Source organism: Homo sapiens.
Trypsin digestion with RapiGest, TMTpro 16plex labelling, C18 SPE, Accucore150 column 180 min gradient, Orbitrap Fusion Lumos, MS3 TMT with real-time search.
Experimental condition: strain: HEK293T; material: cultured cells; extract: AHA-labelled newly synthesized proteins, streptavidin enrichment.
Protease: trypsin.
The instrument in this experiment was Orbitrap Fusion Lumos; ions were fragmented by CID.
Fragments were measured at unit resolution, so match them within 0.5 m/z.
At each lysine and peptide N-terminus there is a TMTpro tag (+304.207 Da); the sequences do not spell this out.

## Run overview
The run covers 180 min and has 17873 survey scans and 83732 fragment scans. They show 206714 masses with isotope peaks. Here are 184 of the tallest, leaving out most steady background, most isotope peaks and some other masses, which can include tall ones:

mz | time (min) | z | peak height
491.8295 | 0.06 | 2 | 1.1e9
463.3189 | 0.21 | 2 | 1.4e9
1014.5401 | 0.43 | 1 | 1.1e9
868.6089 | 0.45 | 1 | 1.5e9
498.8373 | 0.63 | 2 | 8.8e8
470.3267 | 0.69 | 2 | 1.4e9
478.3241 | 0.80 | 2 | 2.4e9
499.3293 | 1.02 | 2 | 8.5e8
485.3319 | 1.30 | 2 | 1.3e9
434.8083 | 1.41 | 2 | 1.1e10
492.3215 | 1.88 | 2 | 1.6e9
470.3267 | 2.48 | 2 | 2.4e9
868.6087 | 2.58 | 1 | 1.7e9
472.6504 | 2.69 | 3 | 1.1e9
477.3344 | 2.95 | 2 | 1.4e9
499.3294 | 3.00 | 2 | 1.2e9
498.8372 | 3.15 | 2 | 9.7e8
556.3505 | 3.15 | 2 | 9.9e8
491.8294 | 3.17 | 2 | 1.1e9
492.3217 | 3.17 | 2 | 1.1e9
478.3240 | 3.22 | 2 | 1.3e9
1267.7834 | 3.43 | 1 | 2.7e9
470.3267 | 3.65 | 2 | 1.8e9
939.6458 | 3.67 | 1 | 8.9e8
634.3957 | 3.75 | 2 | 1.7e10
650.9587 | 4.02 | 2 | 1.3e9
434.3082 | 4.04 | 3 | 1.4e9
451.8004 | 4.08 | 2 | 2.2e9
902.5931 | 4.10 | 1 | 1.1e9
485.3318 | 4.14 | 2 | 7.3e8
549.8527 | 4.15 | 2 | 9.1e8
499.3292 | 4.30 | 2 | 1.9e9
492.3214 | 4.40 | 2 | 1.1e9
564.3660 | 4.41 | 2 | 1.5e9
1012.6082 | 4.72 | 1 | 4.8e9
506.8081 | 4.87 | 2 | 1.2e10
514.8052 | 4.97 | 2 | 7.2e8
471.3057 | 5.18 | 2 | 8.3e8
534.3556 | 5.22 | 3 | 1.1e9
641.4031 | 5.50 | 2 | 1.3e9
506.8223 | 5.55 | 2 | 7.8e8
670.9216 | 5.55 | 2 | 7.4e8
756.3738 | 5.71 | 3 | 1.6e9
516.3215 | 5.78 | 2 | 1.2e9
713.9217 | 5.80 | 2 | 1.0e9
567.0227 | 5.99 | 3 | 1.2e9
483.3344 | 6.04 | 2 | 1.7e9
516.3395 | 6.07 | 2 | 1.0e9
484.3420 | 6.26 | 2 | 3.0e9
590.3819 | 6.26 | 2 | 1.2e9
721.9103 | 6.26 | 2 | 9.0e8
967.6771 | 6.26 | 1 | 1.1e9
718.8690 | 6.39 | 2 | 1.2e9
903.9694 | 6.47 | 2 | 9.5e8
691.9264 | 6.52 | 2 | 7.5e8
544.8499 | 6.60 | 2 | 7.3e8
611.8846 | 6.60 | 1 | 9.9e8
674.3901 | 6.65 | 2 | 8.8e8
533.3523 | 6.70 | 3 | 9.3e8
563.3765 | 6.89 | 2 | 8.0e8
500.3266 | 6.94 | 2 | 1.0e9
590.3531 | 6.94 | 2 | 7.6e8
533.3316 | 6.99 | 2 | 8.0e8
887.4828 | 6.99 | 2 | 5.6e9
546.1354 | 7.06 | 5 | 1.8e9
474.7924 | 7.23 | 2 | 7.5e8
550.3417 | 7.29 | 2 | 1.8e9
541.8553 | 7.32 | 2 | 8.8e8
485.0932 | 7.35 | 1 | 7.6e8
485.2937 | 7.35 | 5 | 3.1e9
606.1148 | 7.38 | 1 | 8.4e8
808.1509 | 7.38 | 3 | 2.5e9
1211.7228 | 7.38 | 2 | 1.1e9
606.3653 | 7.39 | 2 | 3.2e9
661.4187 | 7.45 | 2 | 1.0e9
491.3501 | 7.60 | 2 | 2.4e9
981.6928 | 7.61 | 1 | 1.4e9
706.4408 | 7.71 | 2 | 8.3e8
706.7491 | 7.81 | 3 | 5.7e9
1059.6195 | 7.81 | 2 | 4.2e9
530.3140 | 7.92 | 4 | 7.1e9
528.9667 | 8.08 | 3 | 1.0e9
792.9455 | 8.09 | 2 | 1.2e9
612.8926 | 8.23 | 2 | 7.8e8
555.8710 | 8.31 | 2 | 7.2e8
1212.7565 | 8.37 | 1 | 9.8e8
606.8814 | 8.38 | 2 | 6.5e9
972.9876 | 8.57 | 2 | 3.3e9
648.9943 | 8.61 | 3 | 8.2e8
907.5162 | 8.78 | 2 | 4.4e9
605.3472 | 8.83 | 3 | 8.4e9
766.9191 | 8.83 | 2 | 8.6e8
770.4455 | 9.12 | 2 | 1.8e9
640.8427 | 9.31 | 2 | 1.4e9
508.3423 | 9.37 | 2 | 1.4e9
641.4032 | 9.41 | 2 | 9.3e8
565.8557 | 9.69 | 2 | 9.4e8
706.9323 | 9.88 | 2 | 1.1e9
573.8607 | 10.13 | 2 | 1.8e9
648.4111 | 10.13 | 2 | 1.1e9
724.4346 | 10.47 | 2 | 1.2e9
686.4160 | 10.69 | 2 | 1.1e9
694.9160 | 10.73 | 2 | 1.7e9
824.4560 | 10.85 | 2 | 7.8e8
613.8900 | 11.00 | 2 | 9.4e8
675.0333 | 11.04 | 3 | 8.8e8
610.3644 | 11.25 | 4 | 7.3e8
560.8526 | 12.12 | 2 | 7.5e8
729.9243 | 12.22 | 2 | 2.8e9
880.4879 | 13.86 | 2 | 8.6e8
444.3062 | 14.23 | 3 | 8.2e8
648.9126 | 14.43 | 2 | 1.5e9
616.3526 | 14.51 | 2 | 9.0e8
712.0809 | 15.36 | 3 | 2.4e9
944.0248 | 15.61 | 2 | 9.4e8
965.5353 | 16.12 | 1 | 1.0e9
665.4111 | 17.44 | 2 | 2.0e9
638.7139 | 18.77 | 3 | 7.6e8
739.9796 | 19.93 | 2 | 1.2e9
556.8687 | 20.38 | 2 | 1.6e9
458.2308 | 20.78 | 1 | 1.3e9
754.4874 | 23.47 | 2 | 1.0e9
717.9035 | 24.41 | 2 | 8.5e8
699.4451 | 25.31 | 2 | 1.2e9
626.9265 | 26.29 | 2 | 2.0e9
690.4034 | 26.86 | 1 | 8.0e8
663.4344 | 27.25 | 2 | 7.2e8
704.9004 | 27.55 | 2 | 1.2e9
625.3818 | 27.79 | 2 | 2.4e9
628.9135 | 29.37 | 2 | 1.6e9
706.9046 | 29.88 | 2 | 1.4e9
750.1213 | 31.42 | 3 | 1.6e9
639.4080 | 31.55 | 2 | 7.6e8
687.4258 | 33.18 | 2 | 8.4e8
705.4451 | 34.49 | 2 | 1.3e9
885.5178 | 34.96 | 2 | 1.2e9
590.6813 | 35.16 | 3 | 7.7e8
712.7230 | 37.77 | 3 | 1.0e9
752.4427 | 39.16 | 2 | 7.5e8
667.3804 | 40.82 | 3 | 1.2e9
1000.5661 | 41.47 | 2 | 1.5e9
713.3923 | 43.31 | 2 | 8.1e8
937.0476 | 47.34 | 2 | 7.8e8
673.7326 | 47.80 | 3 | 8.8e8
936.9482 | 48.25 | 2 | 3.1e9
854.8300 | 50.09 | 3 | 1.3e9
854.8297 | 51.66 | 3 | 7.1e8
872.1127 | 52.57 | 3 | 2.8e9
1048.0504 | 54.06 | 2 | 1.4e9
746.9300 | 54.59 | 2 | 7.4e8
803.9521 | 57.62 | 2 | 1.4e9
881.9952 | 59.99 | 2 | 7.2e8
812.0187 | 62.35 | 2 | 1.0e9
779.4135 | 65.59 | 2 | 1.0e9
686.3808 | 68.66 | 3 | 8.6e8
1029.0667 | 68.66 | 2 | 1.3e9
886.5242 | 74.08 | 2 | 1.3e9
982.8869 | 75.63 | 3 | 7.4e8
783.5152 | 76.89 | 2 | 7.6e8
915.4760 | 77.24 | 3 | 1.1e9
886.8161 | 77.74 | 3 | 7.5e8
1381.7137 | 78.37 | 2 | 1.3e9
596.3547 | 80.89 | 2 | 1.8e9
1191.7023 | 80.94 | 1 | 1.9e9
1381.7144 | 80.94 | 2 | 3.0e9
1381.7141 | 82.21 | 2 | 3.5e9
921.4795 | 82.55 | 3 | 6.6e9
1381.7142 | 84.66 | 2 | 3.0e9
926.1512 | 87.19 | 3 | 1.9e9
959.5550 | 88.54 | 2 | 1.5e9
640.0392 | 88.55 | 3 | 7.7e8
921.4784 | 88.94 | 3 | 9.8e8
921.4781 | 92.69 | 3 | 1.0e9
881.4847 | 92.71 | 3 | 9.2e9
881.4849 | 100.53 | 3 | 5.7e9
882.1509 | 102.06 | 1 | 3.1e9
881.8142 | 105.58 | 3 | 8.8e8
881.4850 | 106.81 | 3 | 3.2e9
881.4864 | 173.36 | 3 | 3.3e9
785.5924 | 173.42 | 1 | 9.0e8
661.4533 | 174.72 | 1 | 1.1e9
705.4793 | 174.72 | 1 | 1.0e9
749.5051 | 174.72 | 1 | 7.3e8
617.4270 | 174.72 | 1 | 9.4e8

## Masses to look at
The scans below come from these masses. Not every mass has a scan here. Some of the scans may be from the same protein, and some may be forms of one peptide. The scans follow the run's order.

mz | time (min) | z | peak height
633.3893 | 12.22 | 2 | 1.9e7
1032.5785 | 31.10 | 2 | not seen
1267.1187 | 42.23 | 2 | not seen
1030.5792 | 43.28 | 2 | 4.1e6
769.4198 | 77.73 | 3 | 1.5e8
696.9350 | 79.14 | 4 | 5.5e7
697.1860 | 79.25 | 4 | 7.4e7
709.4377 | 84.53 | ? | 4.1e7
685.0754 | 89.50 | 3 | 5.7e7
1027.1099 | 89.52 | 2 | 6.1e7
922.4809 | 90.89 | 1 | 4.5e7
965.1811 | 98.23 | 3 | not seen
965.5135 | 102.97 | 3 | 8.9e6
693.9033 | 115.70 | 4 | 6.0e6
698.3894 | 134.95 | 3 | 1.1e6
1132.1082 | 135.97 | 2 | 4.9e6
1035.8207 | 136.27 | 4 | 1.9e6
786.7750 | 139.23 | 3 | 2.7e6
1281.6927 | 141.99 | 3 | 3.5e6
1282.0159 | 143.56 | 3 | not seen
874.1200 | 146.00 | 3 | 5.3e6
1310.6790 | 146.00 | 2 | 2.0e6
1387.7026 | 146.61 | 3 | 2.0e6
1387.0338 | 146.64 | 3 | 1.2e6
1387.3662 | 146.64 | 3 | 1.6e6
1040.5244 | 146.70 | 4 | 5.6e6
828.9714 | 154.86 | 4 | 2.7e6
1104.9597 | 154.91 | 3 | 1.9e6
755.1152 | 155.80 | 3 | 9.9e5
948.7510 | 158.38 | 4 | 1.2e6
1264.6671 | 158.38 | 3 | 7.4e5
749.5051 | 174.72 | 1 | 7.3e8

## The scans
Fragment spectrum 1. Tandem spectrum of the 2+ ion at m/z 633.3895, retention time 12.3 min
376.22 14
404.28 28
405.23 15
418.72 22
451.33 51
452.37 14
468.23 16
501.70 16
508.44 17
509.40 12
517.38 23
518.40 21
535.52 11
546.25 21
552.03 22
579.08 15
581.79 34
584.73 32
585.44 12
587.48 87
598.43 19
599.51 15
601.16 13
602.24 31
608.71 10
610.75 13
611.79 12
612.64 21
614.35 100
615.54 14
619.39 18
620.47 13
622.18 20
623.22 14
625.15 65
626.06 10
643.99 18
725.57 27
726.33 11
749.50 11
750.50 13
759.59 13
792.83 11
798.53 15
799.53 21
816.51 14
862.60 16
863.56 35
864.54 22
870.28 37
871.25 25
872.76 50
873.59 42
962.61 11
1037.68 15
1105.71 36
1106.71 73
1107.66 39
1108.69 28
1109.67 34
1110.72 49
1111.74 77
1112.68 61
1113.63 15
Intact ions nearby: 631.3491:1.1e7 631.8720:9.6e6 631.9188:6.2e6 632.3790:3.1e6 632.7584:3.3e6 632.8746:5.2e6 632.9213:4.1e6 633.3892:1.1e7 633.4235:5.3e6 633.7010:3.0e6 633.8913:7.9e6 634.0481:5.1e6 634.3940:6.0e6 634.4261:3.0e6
Match: unidentified

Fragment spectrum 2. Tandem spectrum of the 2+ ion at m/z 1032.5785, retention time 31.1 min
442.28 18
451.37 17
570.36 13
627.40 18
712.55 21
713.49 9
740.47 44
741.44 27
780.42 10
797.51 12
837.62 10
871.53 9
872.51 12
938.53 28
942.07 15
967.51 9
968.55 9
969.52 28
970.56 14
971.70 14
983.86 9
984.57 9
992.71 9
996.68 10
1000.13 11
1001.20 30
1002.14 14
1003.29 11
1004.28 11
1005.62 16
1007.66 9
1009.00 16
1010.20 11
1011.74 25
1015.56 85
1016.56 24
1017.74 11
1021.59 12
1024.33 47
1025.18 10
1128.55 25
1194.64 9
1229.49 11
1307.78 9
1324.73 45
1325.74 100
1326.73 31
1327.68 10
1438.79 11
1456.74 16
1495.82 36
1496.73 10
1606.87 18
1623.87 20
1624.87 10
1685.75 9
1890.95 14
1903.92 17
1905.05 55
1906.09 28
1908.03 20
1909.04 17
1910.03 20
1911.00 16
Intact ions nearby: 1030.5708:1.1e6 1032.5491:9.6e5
Match: HQGLPQEVLNENLLR
Match confidence: 0.90
Next best: n/a
Fragment matches: y11 at 1324.73 | b4 at 740.47 | b4 iso1 at 741.44 | a4 at 712.55 | b3 at 627.40 | b1 at 442.28 | b2 at 570.36 | b5 at 837.62 | y11-NH3 at 1307.78 | y7 at 871.53

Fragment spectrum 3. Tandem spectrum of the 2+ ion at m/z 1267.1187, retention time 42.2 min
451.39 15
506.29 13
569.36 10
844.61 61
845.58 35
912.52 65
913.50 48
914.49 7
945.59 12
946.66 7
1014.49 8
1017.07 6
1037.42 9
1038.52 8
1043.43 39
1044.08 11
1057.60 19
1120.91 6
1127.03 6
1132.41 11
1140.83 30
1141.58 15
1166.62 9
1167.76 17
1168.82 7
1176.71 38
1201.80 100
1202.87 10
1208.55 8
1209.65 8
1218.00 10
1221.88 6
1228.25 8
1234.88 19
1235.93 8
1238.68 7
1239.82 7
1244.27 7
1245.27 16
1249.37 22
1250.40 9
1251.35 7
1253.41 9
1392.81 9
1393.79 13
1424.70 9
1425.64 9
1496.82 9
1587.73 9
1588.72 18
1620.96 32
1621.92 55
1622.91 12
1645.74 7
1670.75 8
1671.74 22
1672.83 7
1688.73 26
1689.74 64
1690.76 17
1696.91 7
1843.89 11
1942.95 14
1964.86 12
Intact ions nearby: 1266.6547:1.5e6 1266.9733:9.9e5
Match: unassigned

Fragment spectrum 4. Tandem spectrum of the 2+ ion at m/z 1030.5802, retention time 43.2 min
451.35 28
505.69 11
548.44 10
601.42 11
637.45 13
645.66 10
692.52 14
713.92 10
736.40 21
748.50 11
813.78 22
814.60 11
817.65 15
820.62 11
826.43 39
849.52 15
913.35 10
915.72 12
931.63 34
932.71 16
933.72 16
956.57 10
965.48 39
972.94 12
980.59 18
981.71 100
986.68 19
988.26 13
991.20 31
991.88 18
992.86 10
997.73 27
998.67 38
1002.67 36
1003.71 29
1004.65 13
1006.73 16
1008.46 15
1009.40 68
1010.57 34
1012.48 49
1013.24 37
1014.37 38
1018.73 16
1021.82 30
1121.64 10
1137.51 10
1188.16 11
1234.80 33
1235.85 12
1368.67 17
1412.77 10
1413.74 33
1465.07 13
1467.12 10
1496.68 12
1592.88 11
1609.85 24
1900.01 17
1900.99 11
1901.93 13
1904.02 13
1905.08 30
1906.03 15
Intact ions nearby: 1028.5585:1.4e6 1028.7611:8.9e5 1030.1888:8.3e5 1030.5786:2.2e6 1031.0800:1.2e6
Match: YGEGDSLTLQQLK
Match confidence: 0.90
Next best: n/a
Fragment matches: b5 at 826.43 | y8 at 1234.80 | precursor-H2O++ at 1021.82 | y1 at 451.35 | b12 at 1609.85 | b10 at 1368.67 | y5 at 933.72 | b7-H2O at 1008.46 | y3 at 692.52 | y8 iso1 at 1235.85 | y5-H2O at 915.72 | b11 at 1496.68 | y12 at 1592.88 | y4 at 820.62 | b6 at 913.35

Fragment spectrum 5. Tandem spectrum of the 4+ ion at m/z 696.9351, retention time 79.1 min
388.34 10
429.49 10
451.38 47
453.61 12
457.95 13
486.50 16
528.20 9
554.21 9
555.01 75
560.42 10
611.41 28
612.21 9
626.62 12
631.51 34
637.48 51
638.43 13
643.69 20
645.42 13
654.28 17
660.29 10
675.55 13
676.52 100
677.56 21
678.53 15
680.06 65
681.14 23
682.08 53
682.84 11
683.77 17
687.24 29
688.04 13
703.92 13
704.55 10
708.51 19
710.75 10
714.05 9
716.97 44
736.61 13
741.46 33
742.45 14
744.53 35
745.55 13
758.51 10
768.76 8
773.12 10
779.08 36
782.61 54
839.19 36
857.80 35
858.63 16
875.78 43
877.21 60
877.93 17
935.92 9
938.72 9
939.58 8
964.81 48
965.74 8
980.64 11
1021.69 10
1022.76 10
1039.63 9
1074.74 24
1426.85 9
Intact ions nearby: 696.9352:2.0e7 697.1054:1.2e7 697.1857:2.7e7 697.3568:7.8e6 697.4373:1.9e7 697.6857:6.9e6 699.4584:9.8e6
Match: LAAAILGGVDQIHIKPGAK
Match confidence: 0.99
Next best: n/a
Fragment matches: y4 at 676.52 | y5++ at 555.01 | y7++ at 680.06 | b13++ at 782.61 | y13++ at 964.81 | y1 at 451.38 | b14++ at 839.19 | b18+++ at 779.08 | b6 or y10++ at 857.80 | b5 at 744.53 | b4 at 631.51 | y4 iso1 at 677.56 | y13+++ at 643.69 | b5 iso1 at 745.55 | b3 at 560.42 | b12++ at 714.05 | b12 at 1426.85

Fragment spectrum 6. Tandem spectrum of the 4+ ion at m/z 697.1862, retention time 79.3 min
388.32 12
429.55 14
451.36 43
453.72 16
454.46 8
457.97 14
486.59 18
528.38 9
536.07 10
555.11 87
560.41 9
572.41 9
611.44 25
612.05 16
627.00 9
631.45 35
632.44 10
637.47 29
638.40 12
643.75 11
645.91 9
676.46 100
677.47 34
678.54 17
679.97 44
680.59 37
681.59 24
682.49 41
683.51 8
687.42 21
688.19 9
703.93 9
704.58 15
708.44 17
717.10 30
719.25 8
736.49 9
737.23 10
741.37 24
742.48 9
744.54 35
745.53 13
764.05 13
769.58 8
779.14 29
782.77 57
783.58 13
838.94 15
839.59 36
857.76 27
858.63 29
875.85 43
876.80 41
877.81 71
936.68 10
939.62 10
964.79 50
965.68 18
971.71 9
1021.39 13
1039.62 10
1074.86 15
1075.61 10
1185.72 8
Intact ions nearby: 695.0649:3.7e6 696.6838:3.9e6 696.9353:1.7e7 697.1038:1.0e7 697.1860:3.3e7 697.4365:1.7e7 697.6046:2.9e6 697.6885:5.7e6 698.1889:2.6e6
Match: LAAAILGGVDQIHIKPGAK picked at isotope +1
Match confidence: 0.55
Next best: LAAAILGGVDQ[Deamidated]IHIKPGAK [0.30]
Fragment matches (first sequence): y4 at 676.46 | y5++ at 555.11 | b13++ at 782.77 | y13++ at 964.79 | y7++ at 679.97 | y1 at 451.36 | b5 at 744.54 | b4 at 631.45 | y4 iso1 at 677.47 | y6++ at 611.44 | b5 iso1 at 745.53 | y14++ at 1021.39 | b4 iso1 at 632.44 | b9++ at 536.07 | b8 at 971.71 | b3 at 560.41 | b10 at 1185.72 | y15+++ at 719.25

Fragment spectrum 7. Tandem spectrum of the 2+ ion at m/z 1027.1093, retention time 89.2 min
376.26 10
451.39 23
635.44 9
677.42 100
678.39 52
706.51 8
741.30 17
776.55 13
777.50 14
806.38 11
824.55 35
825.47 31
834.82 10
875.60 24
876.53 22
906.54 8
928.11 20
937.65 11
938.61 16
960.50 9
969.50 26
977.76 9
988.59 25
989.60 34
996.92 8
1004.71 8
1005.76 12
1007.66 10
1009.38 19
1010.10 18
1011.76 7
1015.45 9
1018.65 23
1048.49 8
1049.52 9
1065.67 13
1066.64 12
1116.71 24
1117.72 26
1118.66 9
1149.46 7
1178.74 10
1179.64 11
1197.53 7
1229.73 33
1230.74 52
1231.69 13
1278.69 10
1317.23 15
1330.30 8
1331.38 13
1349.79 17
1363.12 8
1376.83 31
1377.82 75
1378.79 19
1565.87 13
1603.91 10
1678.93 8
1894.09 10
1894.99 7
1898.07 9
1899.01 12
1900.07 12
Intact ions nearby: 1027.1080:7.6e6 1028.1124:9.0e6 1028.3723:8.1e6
Match: ALGTEVIQLFPEK
Match confidence: 0.99
Next best: n/a
Fragment matches: y3 at 677.42 | y3 iso1 at 678.39 | y4 at 824.55 | b9 at 1229.73 | b10 at 1376.83 | b7 at 988.59 | b8 at 1116.71 | b6 at 875.60 | y1 at 451.39 | b5 at 776.55 | y6 at 1065.67 | y5 at 937.65 | b1 at 376.26 | y7 at 1178.74

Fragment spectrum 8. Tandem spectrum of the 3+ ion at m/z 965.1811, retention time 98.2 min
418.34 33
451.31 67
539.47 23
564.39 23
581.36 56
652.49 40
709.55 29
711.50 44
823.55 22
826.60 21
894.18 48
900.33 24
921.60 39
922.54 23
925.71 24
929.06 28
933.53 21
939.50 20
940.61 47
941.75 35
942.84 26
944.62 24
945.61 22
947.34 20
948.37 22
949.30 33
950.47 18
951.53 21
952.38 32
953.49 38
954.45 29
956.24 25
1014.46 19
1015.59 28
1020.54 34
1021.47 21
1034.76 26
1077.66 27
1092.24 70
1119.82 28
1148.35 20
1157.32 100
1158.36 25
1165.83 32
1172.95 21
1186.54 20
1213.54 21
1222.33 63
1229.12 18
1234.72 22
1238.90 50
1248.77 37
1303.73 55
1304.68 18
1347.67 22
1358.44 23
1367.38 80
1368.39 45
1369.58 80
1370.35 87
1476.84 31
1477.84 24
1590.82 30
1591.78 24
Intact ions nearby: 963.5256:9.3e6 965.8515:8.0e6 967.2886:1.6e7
Match: LYPWGVVEVENPEHNDFLK
Match confidence: 0.99
Next best: n/a
Fragment matches: y17++ at 1157.32 | b16++ at 1092.24 | y1 at 451.31 | b18++ at 1222.33 | b2 at 581.36 | y8 at 1303.73 | y18++ at 1238.90 | y5 at 940.61 | y3 at 711.50 | b5 at 921.60 | b8 at 1248.77 | y5 iso1 at 941.75 | b6 at 1020.54 | b1 at 418.34 | b17++ at 1165.83 | b10 at 1476.84 | b11 at 1590.82 | y9++ at 709.55 | b7 at 1119.82 | y15++ at 1015.59 | y6 at 1077.66 | b15++ at 1034.76 | b11 iso1 at 1591.78 | b10 iso1 at 1477.84 | y6++ at 539.47 | y2 at 564.39 | y11++ at 823.55 | b9 at 1347.67 | b6 iso1 at 1021.47 | y4 at 826.60 | y17-H2O++ at 1148.35 | y8 iso1 at 1304.68

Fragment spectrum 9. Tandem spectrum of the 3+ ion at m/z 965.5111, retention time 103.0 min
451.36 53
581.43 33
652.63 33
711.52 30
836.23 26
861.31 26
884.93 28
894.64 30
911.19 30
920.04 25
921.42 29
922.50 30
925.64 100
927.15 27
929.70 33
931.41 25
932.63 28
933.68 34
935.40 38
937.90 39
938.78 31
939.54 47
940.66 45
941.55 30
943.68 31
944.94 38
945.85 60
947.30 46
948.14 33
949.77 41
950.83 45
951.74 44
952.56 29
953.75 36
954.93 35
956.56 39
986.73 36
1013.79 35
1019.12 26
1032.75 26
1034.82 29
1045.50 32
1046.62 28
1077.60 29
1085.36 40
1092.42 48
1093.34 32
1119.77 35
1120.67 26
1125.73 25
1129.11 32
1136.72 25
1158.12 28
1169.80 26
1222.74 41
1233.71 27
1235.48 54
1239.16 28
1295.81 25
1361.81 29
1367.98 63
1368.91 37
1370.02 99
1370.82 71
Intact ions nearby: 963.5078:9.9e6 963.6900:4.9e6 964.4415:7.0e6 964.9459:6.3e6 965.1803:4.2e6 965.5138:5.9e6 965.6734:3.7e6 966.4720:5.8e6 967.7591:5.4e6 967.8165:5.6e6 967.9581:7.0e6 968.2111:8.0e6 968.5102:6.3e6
Compared with scan 8, this peptide measures about 0.99 Da heavier. The peaks in common include scan 8's b7, b15++, b16++, b18++, y1, y3, y6 and y18++.
Match: LYPWGVVEVEN[Deamidated]PEHNDFLK
Match confidence: 0.70
Next best: another sequence or form [0.30]
Fragment matches: y1 at 451.36 | b16++ at 1092.42 | b18++ at 1222.74 | y13++ at 937.90 | b7 at 1119.77 | b2 at 581.43 | y3 at 711.52 | b5 at 921.42 | y6 at 1077.60 | b15++ at 1034.82 | y18++ at 1239.16 | b7 iso1 at 1120.67 | b12-H2O++ at 836.23

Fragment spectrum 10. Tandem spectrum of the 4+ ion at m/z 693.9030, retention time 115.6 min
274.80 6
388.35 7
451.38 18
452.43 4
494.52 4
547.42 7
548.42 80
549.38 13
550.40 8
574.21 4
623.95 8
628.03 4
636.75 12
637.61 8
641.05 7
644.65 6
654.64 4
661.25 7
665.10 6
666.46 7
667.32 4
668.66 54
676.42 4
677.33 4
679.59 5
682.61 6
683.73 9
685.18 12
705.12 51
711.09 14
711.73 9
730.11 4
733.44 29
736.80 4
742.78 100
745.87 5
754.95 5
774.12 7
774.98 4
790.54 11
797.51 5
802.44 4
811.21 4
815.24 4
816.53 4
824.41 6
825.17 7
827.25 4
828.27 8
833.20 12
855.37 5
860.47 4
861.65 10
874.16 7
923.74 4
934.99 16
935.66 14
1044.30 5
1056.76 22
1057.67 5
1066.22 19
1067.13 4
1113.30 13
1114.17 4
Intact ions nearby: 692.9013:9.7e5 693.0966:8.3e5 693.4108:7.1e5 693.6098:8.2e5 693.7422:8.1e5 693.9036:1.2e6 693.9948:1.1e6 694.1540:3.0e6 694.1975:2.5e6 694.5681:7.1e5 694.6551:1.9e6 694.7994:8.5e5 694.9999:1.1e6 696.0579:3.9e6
Match: EILTLLQGVHQGAGFQDIPK
Match confidence: 0.99
Next best: n/a
Fragment matches: y18+++ or y11-H2O++ at 742.78 | y2 at 548.42 | b10++ at 705.12 | a4 at 733.44 | b17++ at 1056.76 | y1 at 451.38 | b15++ at 934.99 | b18++ at 1113.30 | y2 iso1 at 549.38 | b13++ at 833.20 | b14++ at 861.65 | b2 at 547.42 | b12++ at 797.51 | y1 iso1 at 452.43

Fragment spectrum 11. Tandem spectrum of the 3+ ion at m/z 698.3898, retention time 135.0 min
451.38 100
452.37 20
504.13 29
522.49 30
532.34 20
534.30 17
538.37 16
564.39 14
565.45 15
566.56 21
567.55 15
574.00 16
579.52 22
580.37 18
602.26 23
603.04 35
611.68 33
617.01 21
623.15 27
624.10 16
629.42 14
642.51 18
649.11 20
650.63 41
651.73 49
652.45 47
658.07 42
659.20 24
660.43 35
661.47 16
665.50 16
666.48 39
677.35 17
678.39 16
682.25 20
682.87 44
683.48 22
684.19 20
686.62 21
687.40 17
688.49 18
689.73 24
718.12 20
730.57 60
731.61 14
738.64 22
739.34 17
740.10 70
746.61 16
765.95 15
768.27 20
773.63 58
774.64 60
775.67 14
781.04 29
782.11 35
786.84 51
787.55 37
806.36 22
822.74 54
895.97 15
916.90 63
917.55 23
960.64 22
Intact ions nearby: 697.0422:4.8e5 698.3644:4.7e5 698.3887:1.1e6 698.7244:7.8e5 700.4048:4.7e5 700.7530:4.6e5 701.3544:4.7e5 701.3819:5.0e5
Match: VAALAFEQSVLQDLER
Match confidence: 0.90
Next best: n/a
Fragment matches: y13++ at 774.64 | b5 at 730.57 | y6 at 773.63 | y5 at 660.43 | b9++ at 611.68 | y4 at 532.34 | y5 iso1 at 661.47 | b5 iso1 at 731.61

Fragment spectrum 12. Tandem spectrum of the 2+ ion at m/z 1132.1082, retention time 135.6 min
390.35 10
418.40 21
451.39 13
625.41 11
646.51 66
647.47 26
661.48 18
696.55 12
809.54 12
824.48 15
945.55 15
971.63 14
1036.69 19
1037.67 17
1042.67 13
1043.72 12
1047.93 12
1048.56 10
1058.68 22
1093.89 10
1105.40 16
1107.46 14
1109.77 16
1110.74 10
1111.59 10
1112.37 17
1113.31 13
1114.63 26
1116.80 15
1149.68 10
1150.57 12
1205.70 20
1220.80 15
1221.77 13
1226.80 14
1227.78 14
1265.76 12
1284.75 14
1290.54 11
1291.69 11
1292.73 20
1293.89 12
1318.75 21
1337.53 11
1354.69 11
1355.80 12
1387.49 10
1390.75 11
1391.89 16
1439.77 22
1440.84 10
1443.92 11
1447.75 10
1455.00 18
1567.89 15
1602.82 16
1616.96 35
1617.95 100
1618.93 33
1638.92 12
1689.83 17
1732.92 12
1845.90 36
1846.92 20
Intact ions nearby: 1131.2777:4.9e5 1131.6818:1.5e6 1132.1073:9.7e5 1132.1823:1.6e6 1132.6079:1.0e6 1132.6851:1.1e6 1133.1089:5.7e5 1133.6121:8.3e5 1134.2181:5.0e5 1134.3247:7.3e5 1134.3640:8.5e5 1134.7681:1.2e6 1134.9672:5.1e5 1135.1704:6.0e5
Match: IGVNQELAYFYPELFR
Match confidence: 0.98
Next best: n/a
Fragment matches: y15 at 1845.90 | b10 at 1439.77 | b7 at 1058.68 | b1 at 418.40 | y10 at 1318.75 | y15 iso1 at 1846.92 | y9 at 1205.70 | b9 at 1292.73 | y5 at 661.48 | y13 at 1689.83 | b11 at 1602.82 | y6 at 824.48 | b6 at 945.55 | y7 at 971.63 | b9 iso1 at 1293.89 | y11 at 1447.75 | b8-H2O at 1111.59 | b10 iso1 at 1440.84 | a1 at 390.35

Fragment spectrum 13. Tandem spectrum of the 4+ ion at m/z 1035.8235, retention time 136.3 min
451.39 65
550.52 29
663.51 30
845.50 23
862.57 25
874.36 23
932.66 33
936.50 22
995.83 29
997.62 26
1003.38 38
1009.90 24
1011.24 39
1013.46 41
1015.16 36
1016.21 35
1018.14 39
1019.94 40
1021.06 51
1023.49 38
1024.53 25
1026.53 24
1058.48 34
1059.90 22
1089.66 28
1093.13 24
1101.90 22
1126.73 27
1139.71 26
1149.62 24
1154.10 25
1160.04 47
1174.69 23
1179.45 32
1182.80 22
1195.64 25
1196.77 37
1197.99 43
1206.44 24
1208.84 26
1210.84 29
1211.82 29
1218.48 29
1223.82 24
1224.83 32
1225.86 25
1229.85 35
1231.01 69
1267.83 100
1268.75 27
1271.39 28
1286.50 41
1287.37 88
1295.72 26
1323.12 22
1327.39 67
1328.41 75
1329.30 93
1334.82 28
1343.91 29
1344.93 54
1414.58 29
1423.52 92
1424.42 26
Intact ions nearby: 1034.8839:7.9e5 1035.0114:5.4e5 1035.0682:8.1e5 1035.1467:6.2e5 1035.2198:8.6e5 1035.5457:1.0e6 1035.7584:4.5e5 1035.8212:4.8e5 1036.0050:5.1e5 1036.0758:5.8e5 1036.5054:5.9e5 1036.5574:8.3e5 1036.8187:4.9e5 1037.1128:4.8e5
Match: no reliable match

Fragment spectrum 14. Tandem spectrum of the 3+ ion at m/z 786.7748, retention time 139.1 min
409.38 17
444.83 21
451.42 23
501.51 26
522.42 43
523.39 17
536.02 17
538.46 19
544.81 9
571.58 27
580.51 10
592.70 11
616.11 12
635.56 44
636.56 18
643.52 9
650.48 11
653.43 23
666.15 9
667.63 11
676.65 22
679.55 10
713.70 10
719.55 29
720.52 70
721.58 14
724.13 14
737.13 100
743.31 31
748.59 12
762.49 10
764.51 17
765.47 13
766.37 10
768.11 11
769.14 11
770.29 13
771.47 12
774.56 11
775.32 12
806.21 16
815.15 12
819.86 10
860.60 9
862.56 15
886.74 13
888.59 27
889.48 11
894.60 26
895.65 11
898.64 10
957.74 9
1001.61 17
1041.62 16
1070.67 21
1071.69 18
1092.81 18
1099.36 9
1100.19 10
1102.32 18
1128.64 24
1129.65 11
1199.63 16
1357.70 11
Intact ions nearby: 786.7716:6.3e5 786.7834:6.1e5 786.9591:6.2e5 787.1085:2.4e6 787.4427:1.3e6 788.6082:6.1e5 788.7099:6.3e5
Match: SSLGAPAISAASFLQDLIHR
Match confidence: 0.99
Next best: n/a
Fragment matches: b5 at 720.52 | y11++ or y5-H2O at 635.56 | b10-H2O++ at 571.58 | b7 at 888.59 | y7 at 894.60 | y9 at 1128.64 | y5 at 653.43 | a2 at 451.42 | b9-H2O at 1070.67 | y4 at 538.46 | b19++ at 1092.81 | y6-NH3 at 764.51 | b8 at 1001.61 | y10 at 1199.63 | y8 at 1041.62 | b13-H2O++ at 724.13 | b5 iso1 at 721.58 | b11++ at 616.11 | y7 iso1 at 895.65 | b7 iso1 at 889.48 | y9 iso1 at 1129.65 | y12 at 1357.70 | b10++ at 580.51 | y12++ at 679.55 | a7 at 860.60

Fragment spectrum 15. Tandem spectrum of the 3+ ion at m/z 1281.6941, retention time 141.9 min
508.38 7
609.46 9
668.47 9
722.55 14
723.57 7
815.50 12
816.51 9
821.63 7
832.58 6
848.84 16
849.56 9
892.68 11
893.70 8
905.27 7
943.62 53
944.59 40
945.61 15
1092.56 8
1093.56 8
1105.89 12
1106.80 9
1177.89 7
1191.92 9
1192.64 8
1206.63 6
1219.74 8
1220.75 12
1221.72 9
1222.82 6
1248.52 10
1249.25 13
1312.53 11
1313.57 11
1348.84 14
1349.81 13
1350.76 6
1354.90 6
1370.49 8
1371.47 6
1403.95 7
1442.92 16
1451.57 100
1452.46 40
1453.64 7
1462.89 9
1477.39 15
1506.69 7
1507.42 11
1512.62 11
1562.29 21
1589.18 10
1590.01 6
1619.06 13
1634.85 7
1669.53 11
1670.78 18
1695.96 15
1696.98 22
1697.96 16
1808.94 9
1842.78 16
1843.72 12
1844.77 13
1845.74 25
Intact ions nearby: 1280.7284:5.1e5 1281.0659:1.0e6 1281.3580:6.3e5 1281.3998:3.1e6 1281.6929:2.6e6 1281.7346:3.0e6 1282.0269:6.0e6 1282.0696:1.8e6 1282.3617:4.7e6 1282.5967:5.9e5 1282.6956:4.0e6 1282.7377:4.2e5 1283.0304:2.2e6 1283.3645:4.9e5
Match: SIYFQPPSFYVSAQDLPHIENGGVAVLTGK
Match confidence: 0.99
Next best: n/a
Fragment matches: b5 at 943.62 | b5 iso1 at 944.59 | b29++ at 1696.98 | y14++ at 848.84 | y14 at 1695.96 | y4 at 722.55 | y11 at 1348.84 | y11 iso1 at 1349.81 | y19++ or y9 at 1105.89 | b4 at 815.50 | y6 at 892.68 | b19++ at 1248.52 | b3 at 668.47 | y3 at 609.46 | b18++ at 1191.92 | y6 iso1 at 893.70 | y10 at 1219.74 | y15++ at 905.27 | y5 at 821.63 | y2 at 508.38 | y4 iso1 at 723.57 | b9-NH3 at 1354.90 | b8-H2O at 1206.63

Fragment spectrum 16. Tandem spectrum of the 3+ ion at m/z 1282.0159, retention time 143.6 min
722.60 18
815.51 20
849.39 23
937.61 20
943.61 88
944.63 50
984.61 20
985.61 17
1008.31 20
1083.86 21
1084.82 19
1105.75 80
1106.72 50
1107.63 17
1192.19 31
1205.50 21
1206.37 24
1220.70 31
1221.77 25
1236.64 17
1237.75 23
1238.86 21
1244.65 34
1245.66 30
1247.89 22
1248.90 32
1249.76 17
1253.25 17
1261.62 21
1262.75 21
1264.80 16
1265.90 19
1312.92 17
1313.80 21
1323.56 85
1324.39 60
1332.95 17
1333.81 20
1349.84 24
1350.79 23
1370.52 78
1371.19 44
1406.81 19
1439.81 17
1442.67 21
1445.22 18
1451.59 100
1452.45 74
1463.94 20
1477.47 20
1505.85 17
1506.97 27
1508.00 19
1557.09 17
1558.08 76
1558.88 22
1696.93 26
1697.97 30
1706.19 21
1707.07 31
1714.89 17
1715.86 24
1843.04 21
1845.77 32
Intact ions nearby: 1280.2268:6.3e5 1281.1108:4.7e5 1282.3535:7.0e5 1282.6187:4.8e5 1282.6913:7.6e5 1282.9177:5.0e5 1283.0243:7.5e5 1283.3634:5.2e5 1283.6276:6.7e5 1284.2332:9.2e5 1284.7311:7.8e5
Against scan 15, this peptide measures about 0.97 Da heavier. The peaks in common include scan 15's b4, b5 and y4.
Match: SIYFQPPSFYVSAQDLPHIEN[Deamidated]GGVAVLTGK
Match confidence: 0.50
Next best: another sequence or form [0.50]
Fragment matches: y25++ at 1451.59 | b5 at 943.61 | y9 at 1105.75 | b21++ at 1370.52 | b5 iso1 at 944.63 | y9 iso1 at 1106.72 | y10 at 1220.70 | y14 at 1696.93 | y10 iso1 at 1221.77 | y11 at 1349.84 | y11 iso1 at 1350.79 | b4 at 815.51 | y4 at 722.60 | b20++ at 1312.92

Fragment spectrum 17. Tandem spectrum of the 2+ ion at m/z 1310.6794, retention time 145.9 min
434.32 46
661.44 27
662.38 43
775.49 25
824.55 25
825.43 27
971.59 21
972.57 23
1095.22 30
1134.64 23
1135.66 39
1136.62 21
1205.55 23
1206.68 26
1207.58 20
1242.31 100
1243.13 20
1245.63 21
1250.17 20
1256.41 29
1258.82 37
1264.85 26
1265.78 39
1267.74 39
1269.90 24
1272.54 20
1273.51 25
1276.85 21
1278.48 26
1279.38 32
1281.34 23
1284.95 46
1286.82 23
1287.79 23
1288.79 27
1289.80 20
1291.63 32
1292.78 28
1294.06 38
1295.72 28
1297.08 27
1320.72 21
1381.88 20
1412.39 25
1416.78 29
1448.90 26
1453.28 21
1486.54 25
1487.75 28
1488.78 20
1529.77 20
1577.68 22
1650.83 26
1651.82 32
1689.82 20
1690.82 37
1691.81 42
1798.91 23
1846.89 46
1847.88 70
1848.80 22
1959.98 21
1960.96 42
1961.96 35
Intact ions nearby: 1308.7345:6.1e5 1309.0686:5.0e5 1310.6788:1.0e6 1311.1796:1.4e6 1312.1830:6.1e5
Relative to scan 12, the neutral mass is about 357.14 Da heavier. Recurring here: that scan's y5, y6, y7, y9 and y13. Shifted by that mass: that scan's b1 to 775.49 (b4 here), b11 to 1959.98 (b14 here).
Match: EPMIGVNQELAYFYPELFR
Match confidence: 0.90
Next best: n/a
Fragment matches: b1 at 434.32 | b3 at 662.38 | y5 at 661.44 | b4 at 775.49 | y6 at 824.55 | y8 at 1134.64 | y9 at 1205.55 | b14 at 1959.98 | y7 at 971.59 | y13 at 1689.82

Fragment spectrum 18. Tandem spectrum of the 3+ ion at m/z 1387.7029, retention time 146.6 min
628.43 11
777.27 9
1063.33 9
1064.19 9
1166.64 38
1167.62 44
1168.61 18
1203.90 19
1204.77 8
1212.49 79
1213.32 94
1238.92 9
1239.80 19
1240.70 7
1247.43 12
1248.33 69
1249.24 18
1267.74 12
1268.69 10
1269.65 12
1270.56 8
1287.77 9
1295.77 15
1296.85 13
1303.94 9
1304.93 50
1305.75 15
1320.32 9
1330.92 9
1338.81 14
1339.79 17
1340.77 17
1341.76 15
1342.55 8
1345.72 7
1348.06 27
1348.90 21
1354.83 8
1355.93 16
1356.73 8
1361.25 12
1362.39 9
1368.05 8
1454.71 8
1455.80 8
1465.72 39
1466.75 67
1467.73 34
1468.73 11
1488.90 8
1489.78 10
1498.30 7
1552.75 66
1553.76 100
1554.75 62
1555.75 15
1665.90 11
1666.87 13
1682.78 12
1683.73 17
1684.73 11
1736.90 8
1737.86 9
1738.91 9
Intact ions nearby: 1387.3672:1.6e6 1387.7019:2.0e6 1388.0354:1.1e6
Match: TLYEEAEEANDLSQQVANLAISPTTPGPTWPGDALR picked at isotope +2
Match confidence: 0.40
Next best: TLYEEAEEAN[Deamidated]DLSQQVANLAISPTTPGPTWPGDALR picked at isotope +1 [0.20]; TLYEEAEEANDLSQQVAN[Deamidated]LAISPTTPGPTWPGDALR picked at isotope +1 [0.10]; TLYEEAEEANDLSQQ[Deamidated]VANLAISPTTPGPTWPGDALR picked at isotope +1 [0.10]; another sequence or form [0.20]
Fragment matches (first sequence): b19++ at 1212.49 | y15 at 1552.75 | y14 at 1465.72 | y11 at 1166.64 | b22++ at 1348.06 | b9 at 1340.77 | b9 iso1 at 1341.76 | y25++ at 1295.77 | b22-H2O++ at 1338.81 | b12 at 1682.78 | y12 at 1267.74 | b8 at 1269.65 | y6 at 628.43 | y16 at 1665.90 | y12 iso1 at 1268.69 | y17 iso1 at 1737.86 | b20-H2O++ or y24++ at 1238.92 | b10 iso1 at 1455.80 | y17 at 1736.90 | b8 iso1 at 1270.56 | b10 at 1454.71

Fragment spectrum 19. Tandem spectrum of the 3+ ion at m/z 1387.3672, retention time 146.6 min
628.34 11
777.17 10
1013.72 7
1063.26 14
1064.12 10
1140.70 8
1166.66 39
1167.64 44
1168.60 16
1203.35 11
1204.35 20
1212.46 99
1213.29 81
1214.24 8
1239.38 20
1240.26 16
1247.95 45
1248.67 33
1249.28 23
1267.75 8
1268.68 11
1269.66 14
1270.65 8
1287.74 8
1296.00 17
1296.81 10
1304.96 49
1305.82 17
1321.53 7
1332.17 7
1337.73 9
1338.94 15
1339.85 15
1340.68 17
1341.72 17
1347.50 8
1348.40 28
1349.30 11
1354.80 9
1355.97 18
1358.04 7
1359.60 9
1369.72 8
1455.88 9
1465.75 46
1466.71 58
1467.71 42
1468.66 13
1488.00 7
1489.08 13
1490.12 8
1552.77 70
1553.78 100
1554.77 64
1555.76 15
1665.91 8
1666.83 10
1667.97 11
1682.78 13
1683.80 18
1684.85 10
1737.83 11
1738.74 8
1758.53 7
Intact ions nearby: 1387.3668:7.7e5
Match: TLYEEAEEANDLSQQVANLAISPTTPGPTWPGDALR picked at isotope +1
Match confidence: 0.25
Next best: TLYEEAEEAN[Deamidated]DLSQQVANLAISPTTPGPTWPGDALR [0.15]; TLYEEAEEANDLSQQVAN[Deamidated]LAISPTTPGPTWPGDALR [0.15]; TLYEEAEEANDLSQQ[Deamidated]VANLAISPTTPGPTWPGDALR [0.15]; another sequence or form [0.30]
Fragment matches (first sequence): b19++ at 1212.46 | y15 at 1552.77 | y14 at 1465.75 | b20++ at 1247.95 | y11 at 1166.66 | y24++ at 1239.38 | y25++ at 1296.00 | b9 at 1340.68 | b9 iso1 at 1341.72 | b22-H2O++ at 1338.94 | b16++ at 1063.26 | b8 at 1269.66 | b12 at 1682.78 | b19-H2O++ at 1203.35 | y6 at 628.34 | y15++ at 777.17 | b8 iso1 at 1270.65 | y12 at 1267.75 | b7 at 1140.70 | b15++ at 1013.72

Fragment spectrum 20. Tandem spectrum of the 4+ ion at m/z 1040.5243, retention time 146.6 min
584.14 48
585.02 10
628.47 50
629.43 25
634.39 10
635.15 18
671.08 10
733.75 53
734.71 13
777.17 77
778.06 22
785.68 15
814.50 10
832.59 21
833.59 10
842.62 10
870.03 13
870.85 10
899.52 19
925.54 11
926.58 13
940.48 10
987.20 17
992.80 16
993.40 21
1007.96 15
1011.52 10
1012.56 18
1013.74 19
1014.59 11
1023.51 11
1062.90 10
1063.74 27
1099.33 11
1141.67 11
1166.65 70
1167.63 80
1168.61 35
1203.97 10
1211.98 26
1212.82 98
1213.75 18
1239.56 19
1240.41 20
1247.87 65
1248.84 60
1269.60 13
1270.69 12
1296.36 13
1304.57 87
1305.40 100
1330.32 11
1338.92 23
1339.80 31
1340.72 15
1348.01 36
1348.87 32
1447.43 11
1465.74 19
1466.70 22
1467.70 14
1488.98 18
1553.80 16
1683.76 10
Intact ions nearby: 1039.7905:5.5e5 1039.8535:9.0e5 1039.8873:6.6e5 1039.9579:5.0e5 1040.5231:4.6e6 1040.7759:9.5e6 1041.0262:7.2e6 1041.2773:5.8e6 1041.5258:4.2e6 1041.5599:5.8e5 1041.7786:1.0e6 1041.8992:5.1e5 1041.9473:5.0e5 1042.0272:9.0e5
Match: TLYEEAEEANDLSQQVANLAISPTTPGPTWPGDALR
Match confidence: 0.90
Next best: n/a
Fragment matches: b21++ at 1304.57 | y15++ at 777.17 | y11 at 1166.65 | b20++ at 1247.87 | y14++ at 733.75 | y6 at 628.47 | y11++ at 584.14 | b22++ at 1348.01 | b19++ at 1211.98 | y6 iso1 at 629.43 | b22-H2O++ at 1338.92 | y14 at 1465.74 | y9 at 1012.56 | b8 at 1269.60 | b8 iso1 at 1270.69 | y18++ at 925.54 | y12++ at 634.39 | y7 at 814.50 | b5 at 940.48 | b6 at 1011.52

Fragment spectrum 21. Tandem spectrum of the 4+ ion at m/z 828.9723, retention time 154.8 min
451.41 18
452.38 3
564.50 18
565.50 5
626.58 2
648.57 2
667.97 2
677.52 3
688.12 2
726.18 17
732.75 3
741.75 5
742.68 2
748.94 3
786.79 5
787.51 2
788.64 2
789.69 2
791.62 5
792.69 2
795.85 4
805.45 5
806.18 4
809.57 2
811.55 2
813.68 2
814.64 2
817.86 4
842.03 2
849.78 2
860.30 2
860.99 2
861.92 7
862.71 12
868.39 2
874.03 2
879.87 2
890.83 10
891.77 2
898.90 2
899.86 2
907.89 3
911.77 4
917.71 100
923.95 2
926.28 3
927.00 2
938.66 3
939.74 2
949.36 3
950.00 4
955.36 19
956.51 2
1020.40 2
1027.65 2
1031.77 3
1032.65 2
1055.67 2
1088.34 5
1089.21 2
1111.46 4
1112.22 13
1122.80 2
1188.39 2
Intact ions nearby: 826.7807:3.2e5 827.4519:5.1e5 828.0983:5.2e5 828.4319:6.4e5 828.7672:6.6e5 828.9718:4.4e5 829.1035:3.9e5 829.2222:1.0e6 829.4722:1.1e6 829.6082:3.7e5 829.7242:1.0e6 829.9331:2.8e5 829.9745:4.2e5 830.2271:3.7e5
Match: TFPTHPYFSVQLGPGQLSLFNLLK
Match confidence: 0.99
Next best: n/a
Fragment matches: y2 at 564.50 | y1 at 451.41 | b13++ at 890.83 | y4 at 791.62 | b17++ at 1088.34 | y2 iso1 at 565.50 | b16++ at 1031.77 | y3 at 677.52 | y1 iso1 at 452.38 | y5 at 938.66 | b19++ at 1188.39 | y4 iso1 at 792.69

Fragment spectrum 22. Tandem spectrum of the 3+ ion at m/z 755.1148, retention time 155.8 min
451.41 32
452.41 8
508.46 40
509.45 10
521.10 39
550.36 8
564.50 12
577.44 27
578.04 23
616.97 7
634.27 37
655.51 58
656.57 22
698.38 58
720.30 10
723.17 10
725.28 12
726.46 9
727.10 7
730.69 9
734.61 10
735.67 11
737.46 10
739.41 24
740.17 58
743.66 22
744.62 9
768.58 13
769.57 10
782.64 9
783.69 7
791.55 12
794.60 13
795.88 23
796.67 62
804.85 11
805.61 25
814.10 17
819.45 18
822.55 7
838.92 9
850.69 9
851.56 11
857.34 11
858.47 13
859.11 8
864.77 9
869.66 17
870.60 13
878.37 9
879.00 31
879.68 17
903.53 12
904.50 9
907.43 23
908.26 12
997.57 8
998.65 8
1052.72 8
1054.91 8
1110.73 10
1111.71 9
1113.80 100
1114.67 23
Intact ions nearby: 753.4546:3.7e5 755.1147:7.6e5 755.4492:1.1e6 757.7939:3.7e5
Match: TASPLEHILQTLFGK
Match confidence: 0.99
Next best: n/a
Fragment matches: b10++ at 698.38 | y3 at 655.51 | y2 at 508.46 | b7++ at 521.10 | b9++ at 634.27 | y1 at 451.41 | b13++ at 879.00 | b8++ at 577.44 | y3 iso1 at 656.57 | y5 at 869.66 | y4 at 768.58 | b3 at 564.50 | b6 at 903.53 | y2 iso1 at 509.45 | y7 at 1110.73 | y12++ at 850.69 | y6 at 997.57 | y1 iso1 at 452.41

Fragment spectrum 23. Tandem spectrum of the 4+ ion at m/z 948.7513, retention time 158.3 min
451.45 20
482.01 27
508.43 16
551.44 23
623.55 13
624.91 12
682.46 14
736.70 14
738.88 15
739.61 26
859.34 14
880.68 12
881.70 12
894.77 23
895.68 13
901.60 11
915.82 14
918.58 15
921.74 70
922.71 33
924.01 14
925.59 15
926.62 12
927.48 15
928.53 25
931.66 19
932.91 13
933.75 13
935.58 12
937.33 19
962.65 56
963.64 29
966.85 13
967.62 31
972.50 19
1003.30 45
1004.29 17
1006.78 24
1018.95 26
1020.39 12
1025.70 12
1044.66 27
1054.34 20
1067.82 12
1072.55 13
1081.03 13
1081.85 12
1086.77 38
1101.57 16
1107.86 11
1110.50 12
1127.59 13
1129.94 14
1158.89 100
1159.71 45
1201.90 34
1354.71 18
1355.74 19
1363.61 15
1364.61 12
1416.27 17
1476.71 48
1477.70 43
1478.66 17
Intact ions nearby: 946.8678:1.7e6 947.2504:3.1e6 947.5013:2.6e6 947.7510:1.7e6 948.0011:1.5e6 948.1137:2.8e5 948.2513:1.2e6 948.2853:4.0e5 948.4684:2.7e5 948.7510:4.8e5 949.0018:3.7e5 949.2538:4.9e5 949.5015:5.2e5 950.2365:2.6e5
Match: YEFDIEFDIPITYPTTAPEIAVPELDGK
Match confidence: 0.90
Next best: n/a
Fragment matches: y19++ at 1158.89 | y15++ at 921.74 | y6 at 962.65 | b9 at 1476.71 | y16++ at 1003.30 | b9 iso1 at 1477.70 | y6 iso1 at 963.64 | y7-NH3 or y17-H2O++ at 1044.66 | y6++ at 482.01 | y1 at 451.45 | b5 at 972.50 | b6 at 1101.57 | y2 at 508.43 | b8 at 1363.61 | b4 at 859.34 | y11++ or y4 at 736.70 | y3 or y9++ at 623.55 | y18++ at 1110.50 | b8 iso1 at 1364.61

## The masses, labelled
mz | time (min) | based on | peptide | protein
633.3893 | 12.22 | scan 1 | unassigned | -
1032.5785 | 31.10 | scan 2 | HQGLPQEVLNENLLR | CSN1S1 of Bos taurus, a contaminant
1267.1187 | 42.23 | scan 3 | unassigned | -
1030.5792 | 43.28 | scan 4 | YGEGDSLTLQQLK | SLC39A14
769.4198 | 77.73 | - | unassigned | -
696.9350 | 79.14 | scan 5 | LAAAILGGVDQIHIKPGAK | FBL
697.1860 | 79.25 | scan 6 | LAAAILGGVDQIHIKPGAK picked at isotope +1 (uncertain) | FBL
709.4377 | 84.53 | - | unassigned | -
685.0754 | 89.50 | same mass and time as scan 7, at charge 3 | ALGTEVIQLFPEK | AIFM1
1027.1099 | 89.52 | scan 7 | ALGTEVIQLFPEK | AIFM1
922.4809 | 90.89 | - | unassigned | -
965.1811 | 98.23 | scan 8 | LYPWGVVEVENPEHNDFLK | SEPTIN2
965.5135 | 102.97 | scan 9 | LYPWGVVEVEN[Deamidated]PEHNDFLK (uncertain) | SEPTIN2, if the peptide is right
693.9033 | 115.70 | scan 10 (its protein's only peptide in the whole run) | EILTLLQGVHQGAGFQDIPK | TSN (rests on one peptide)
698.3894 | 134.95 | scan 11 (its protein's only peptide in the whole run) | VAALAFEQSVLQDLER | RAB36 (rests on one peptide)
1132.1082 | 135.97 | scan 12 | IGVNQELAYFYPELFR | CSN1S1 of Bos taurus, a contaminant
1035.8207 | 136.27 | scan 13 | unassigned | -
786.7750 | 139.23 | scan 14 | SSLGAPAISAASFLQDLIHR | SLC39A14
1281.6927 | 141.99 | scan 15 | SIYFQPPSFYVSAQDLPHIENGGVAVLTGK | AIFM1
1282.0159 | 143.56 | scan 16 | SIYFQPPSFYVSAQDLPHIEN[Deamidated]GGVAVLTGK (uncertain) | AIFM1, if the peptide is right
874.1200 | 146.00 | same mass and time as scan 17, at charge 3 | EPMIGVNQELAYFYPELFR | CSN1S1 of Bos taurus, a contaminant
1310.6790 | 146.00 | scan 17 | EPMIGVNQELAYFYPELFR | CSN1S1 of Bos taurus, a contaminant
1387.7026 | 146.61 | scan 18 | TLYEEAEEANDLSQQVANLAISPTTPGPTWPGDALR picked at isotope +2 (only a guess) | NCDN, if the peptide is right
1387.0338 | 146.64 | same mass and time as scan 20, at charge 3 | TLYEEAEEANDLSQQVANLAISPTTPGPTWPGDALR | NCDN
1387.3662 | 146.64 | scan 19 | TLYEEAEEANDLSQQVANLAISPTTPGPTWPGDALR picked at isotope +1 (only a guess) | NCDN, if the peptide is right
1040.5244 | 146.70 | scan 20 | TLYEEAEEANDLSQQVANLAISPTTPGPTWPGDALR | NCDN
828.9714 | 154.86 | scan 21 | TFPTHPYFSVQLGPGQLSLFNLLK | TBC1D4
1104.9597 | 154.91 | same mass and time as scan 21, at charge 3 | TFPTHPYFSVQLGPGQLSLFNLLK | TBC1D4
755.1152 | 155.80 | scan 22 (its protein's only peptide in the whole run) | TASPLEHILQTLFGK | DIDO1 (rests on one peptide)
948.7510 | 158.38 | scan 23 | YEFDIEFDIPITYPTTAPEIAVPELDGK | UFC1
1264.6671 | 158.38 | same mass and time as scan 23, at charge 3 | YEFDIEFDIPITYPTTAPEIAVPELDGK | UFC1
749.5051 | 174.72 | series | probably a PEG-type polymer or detergent, in a series with steps of C2H4O | -

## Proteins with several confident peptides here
- Scans 2, 12 and 17: 3 peptides of Alpha-S1-casein (CSN1S1, P02662, Bos taurus), a common contaminant. These scans cover residues 23-37 and 148-166 of its 214 residues.
- Scans 4 and 14: 2 peptides of Metal cation symporter ZIP14 (SLC39A14, Q15043). These scans cover residues 31-63 of its 492 residues.
- Scans 7 and 15: 2 peptides of Apoptosis-inducing factor 1, mitochondrial (AIFM1, O95831). These scans cover residues 202-231 and 325-337 of its 613 residues. Scan 16 may belong here too.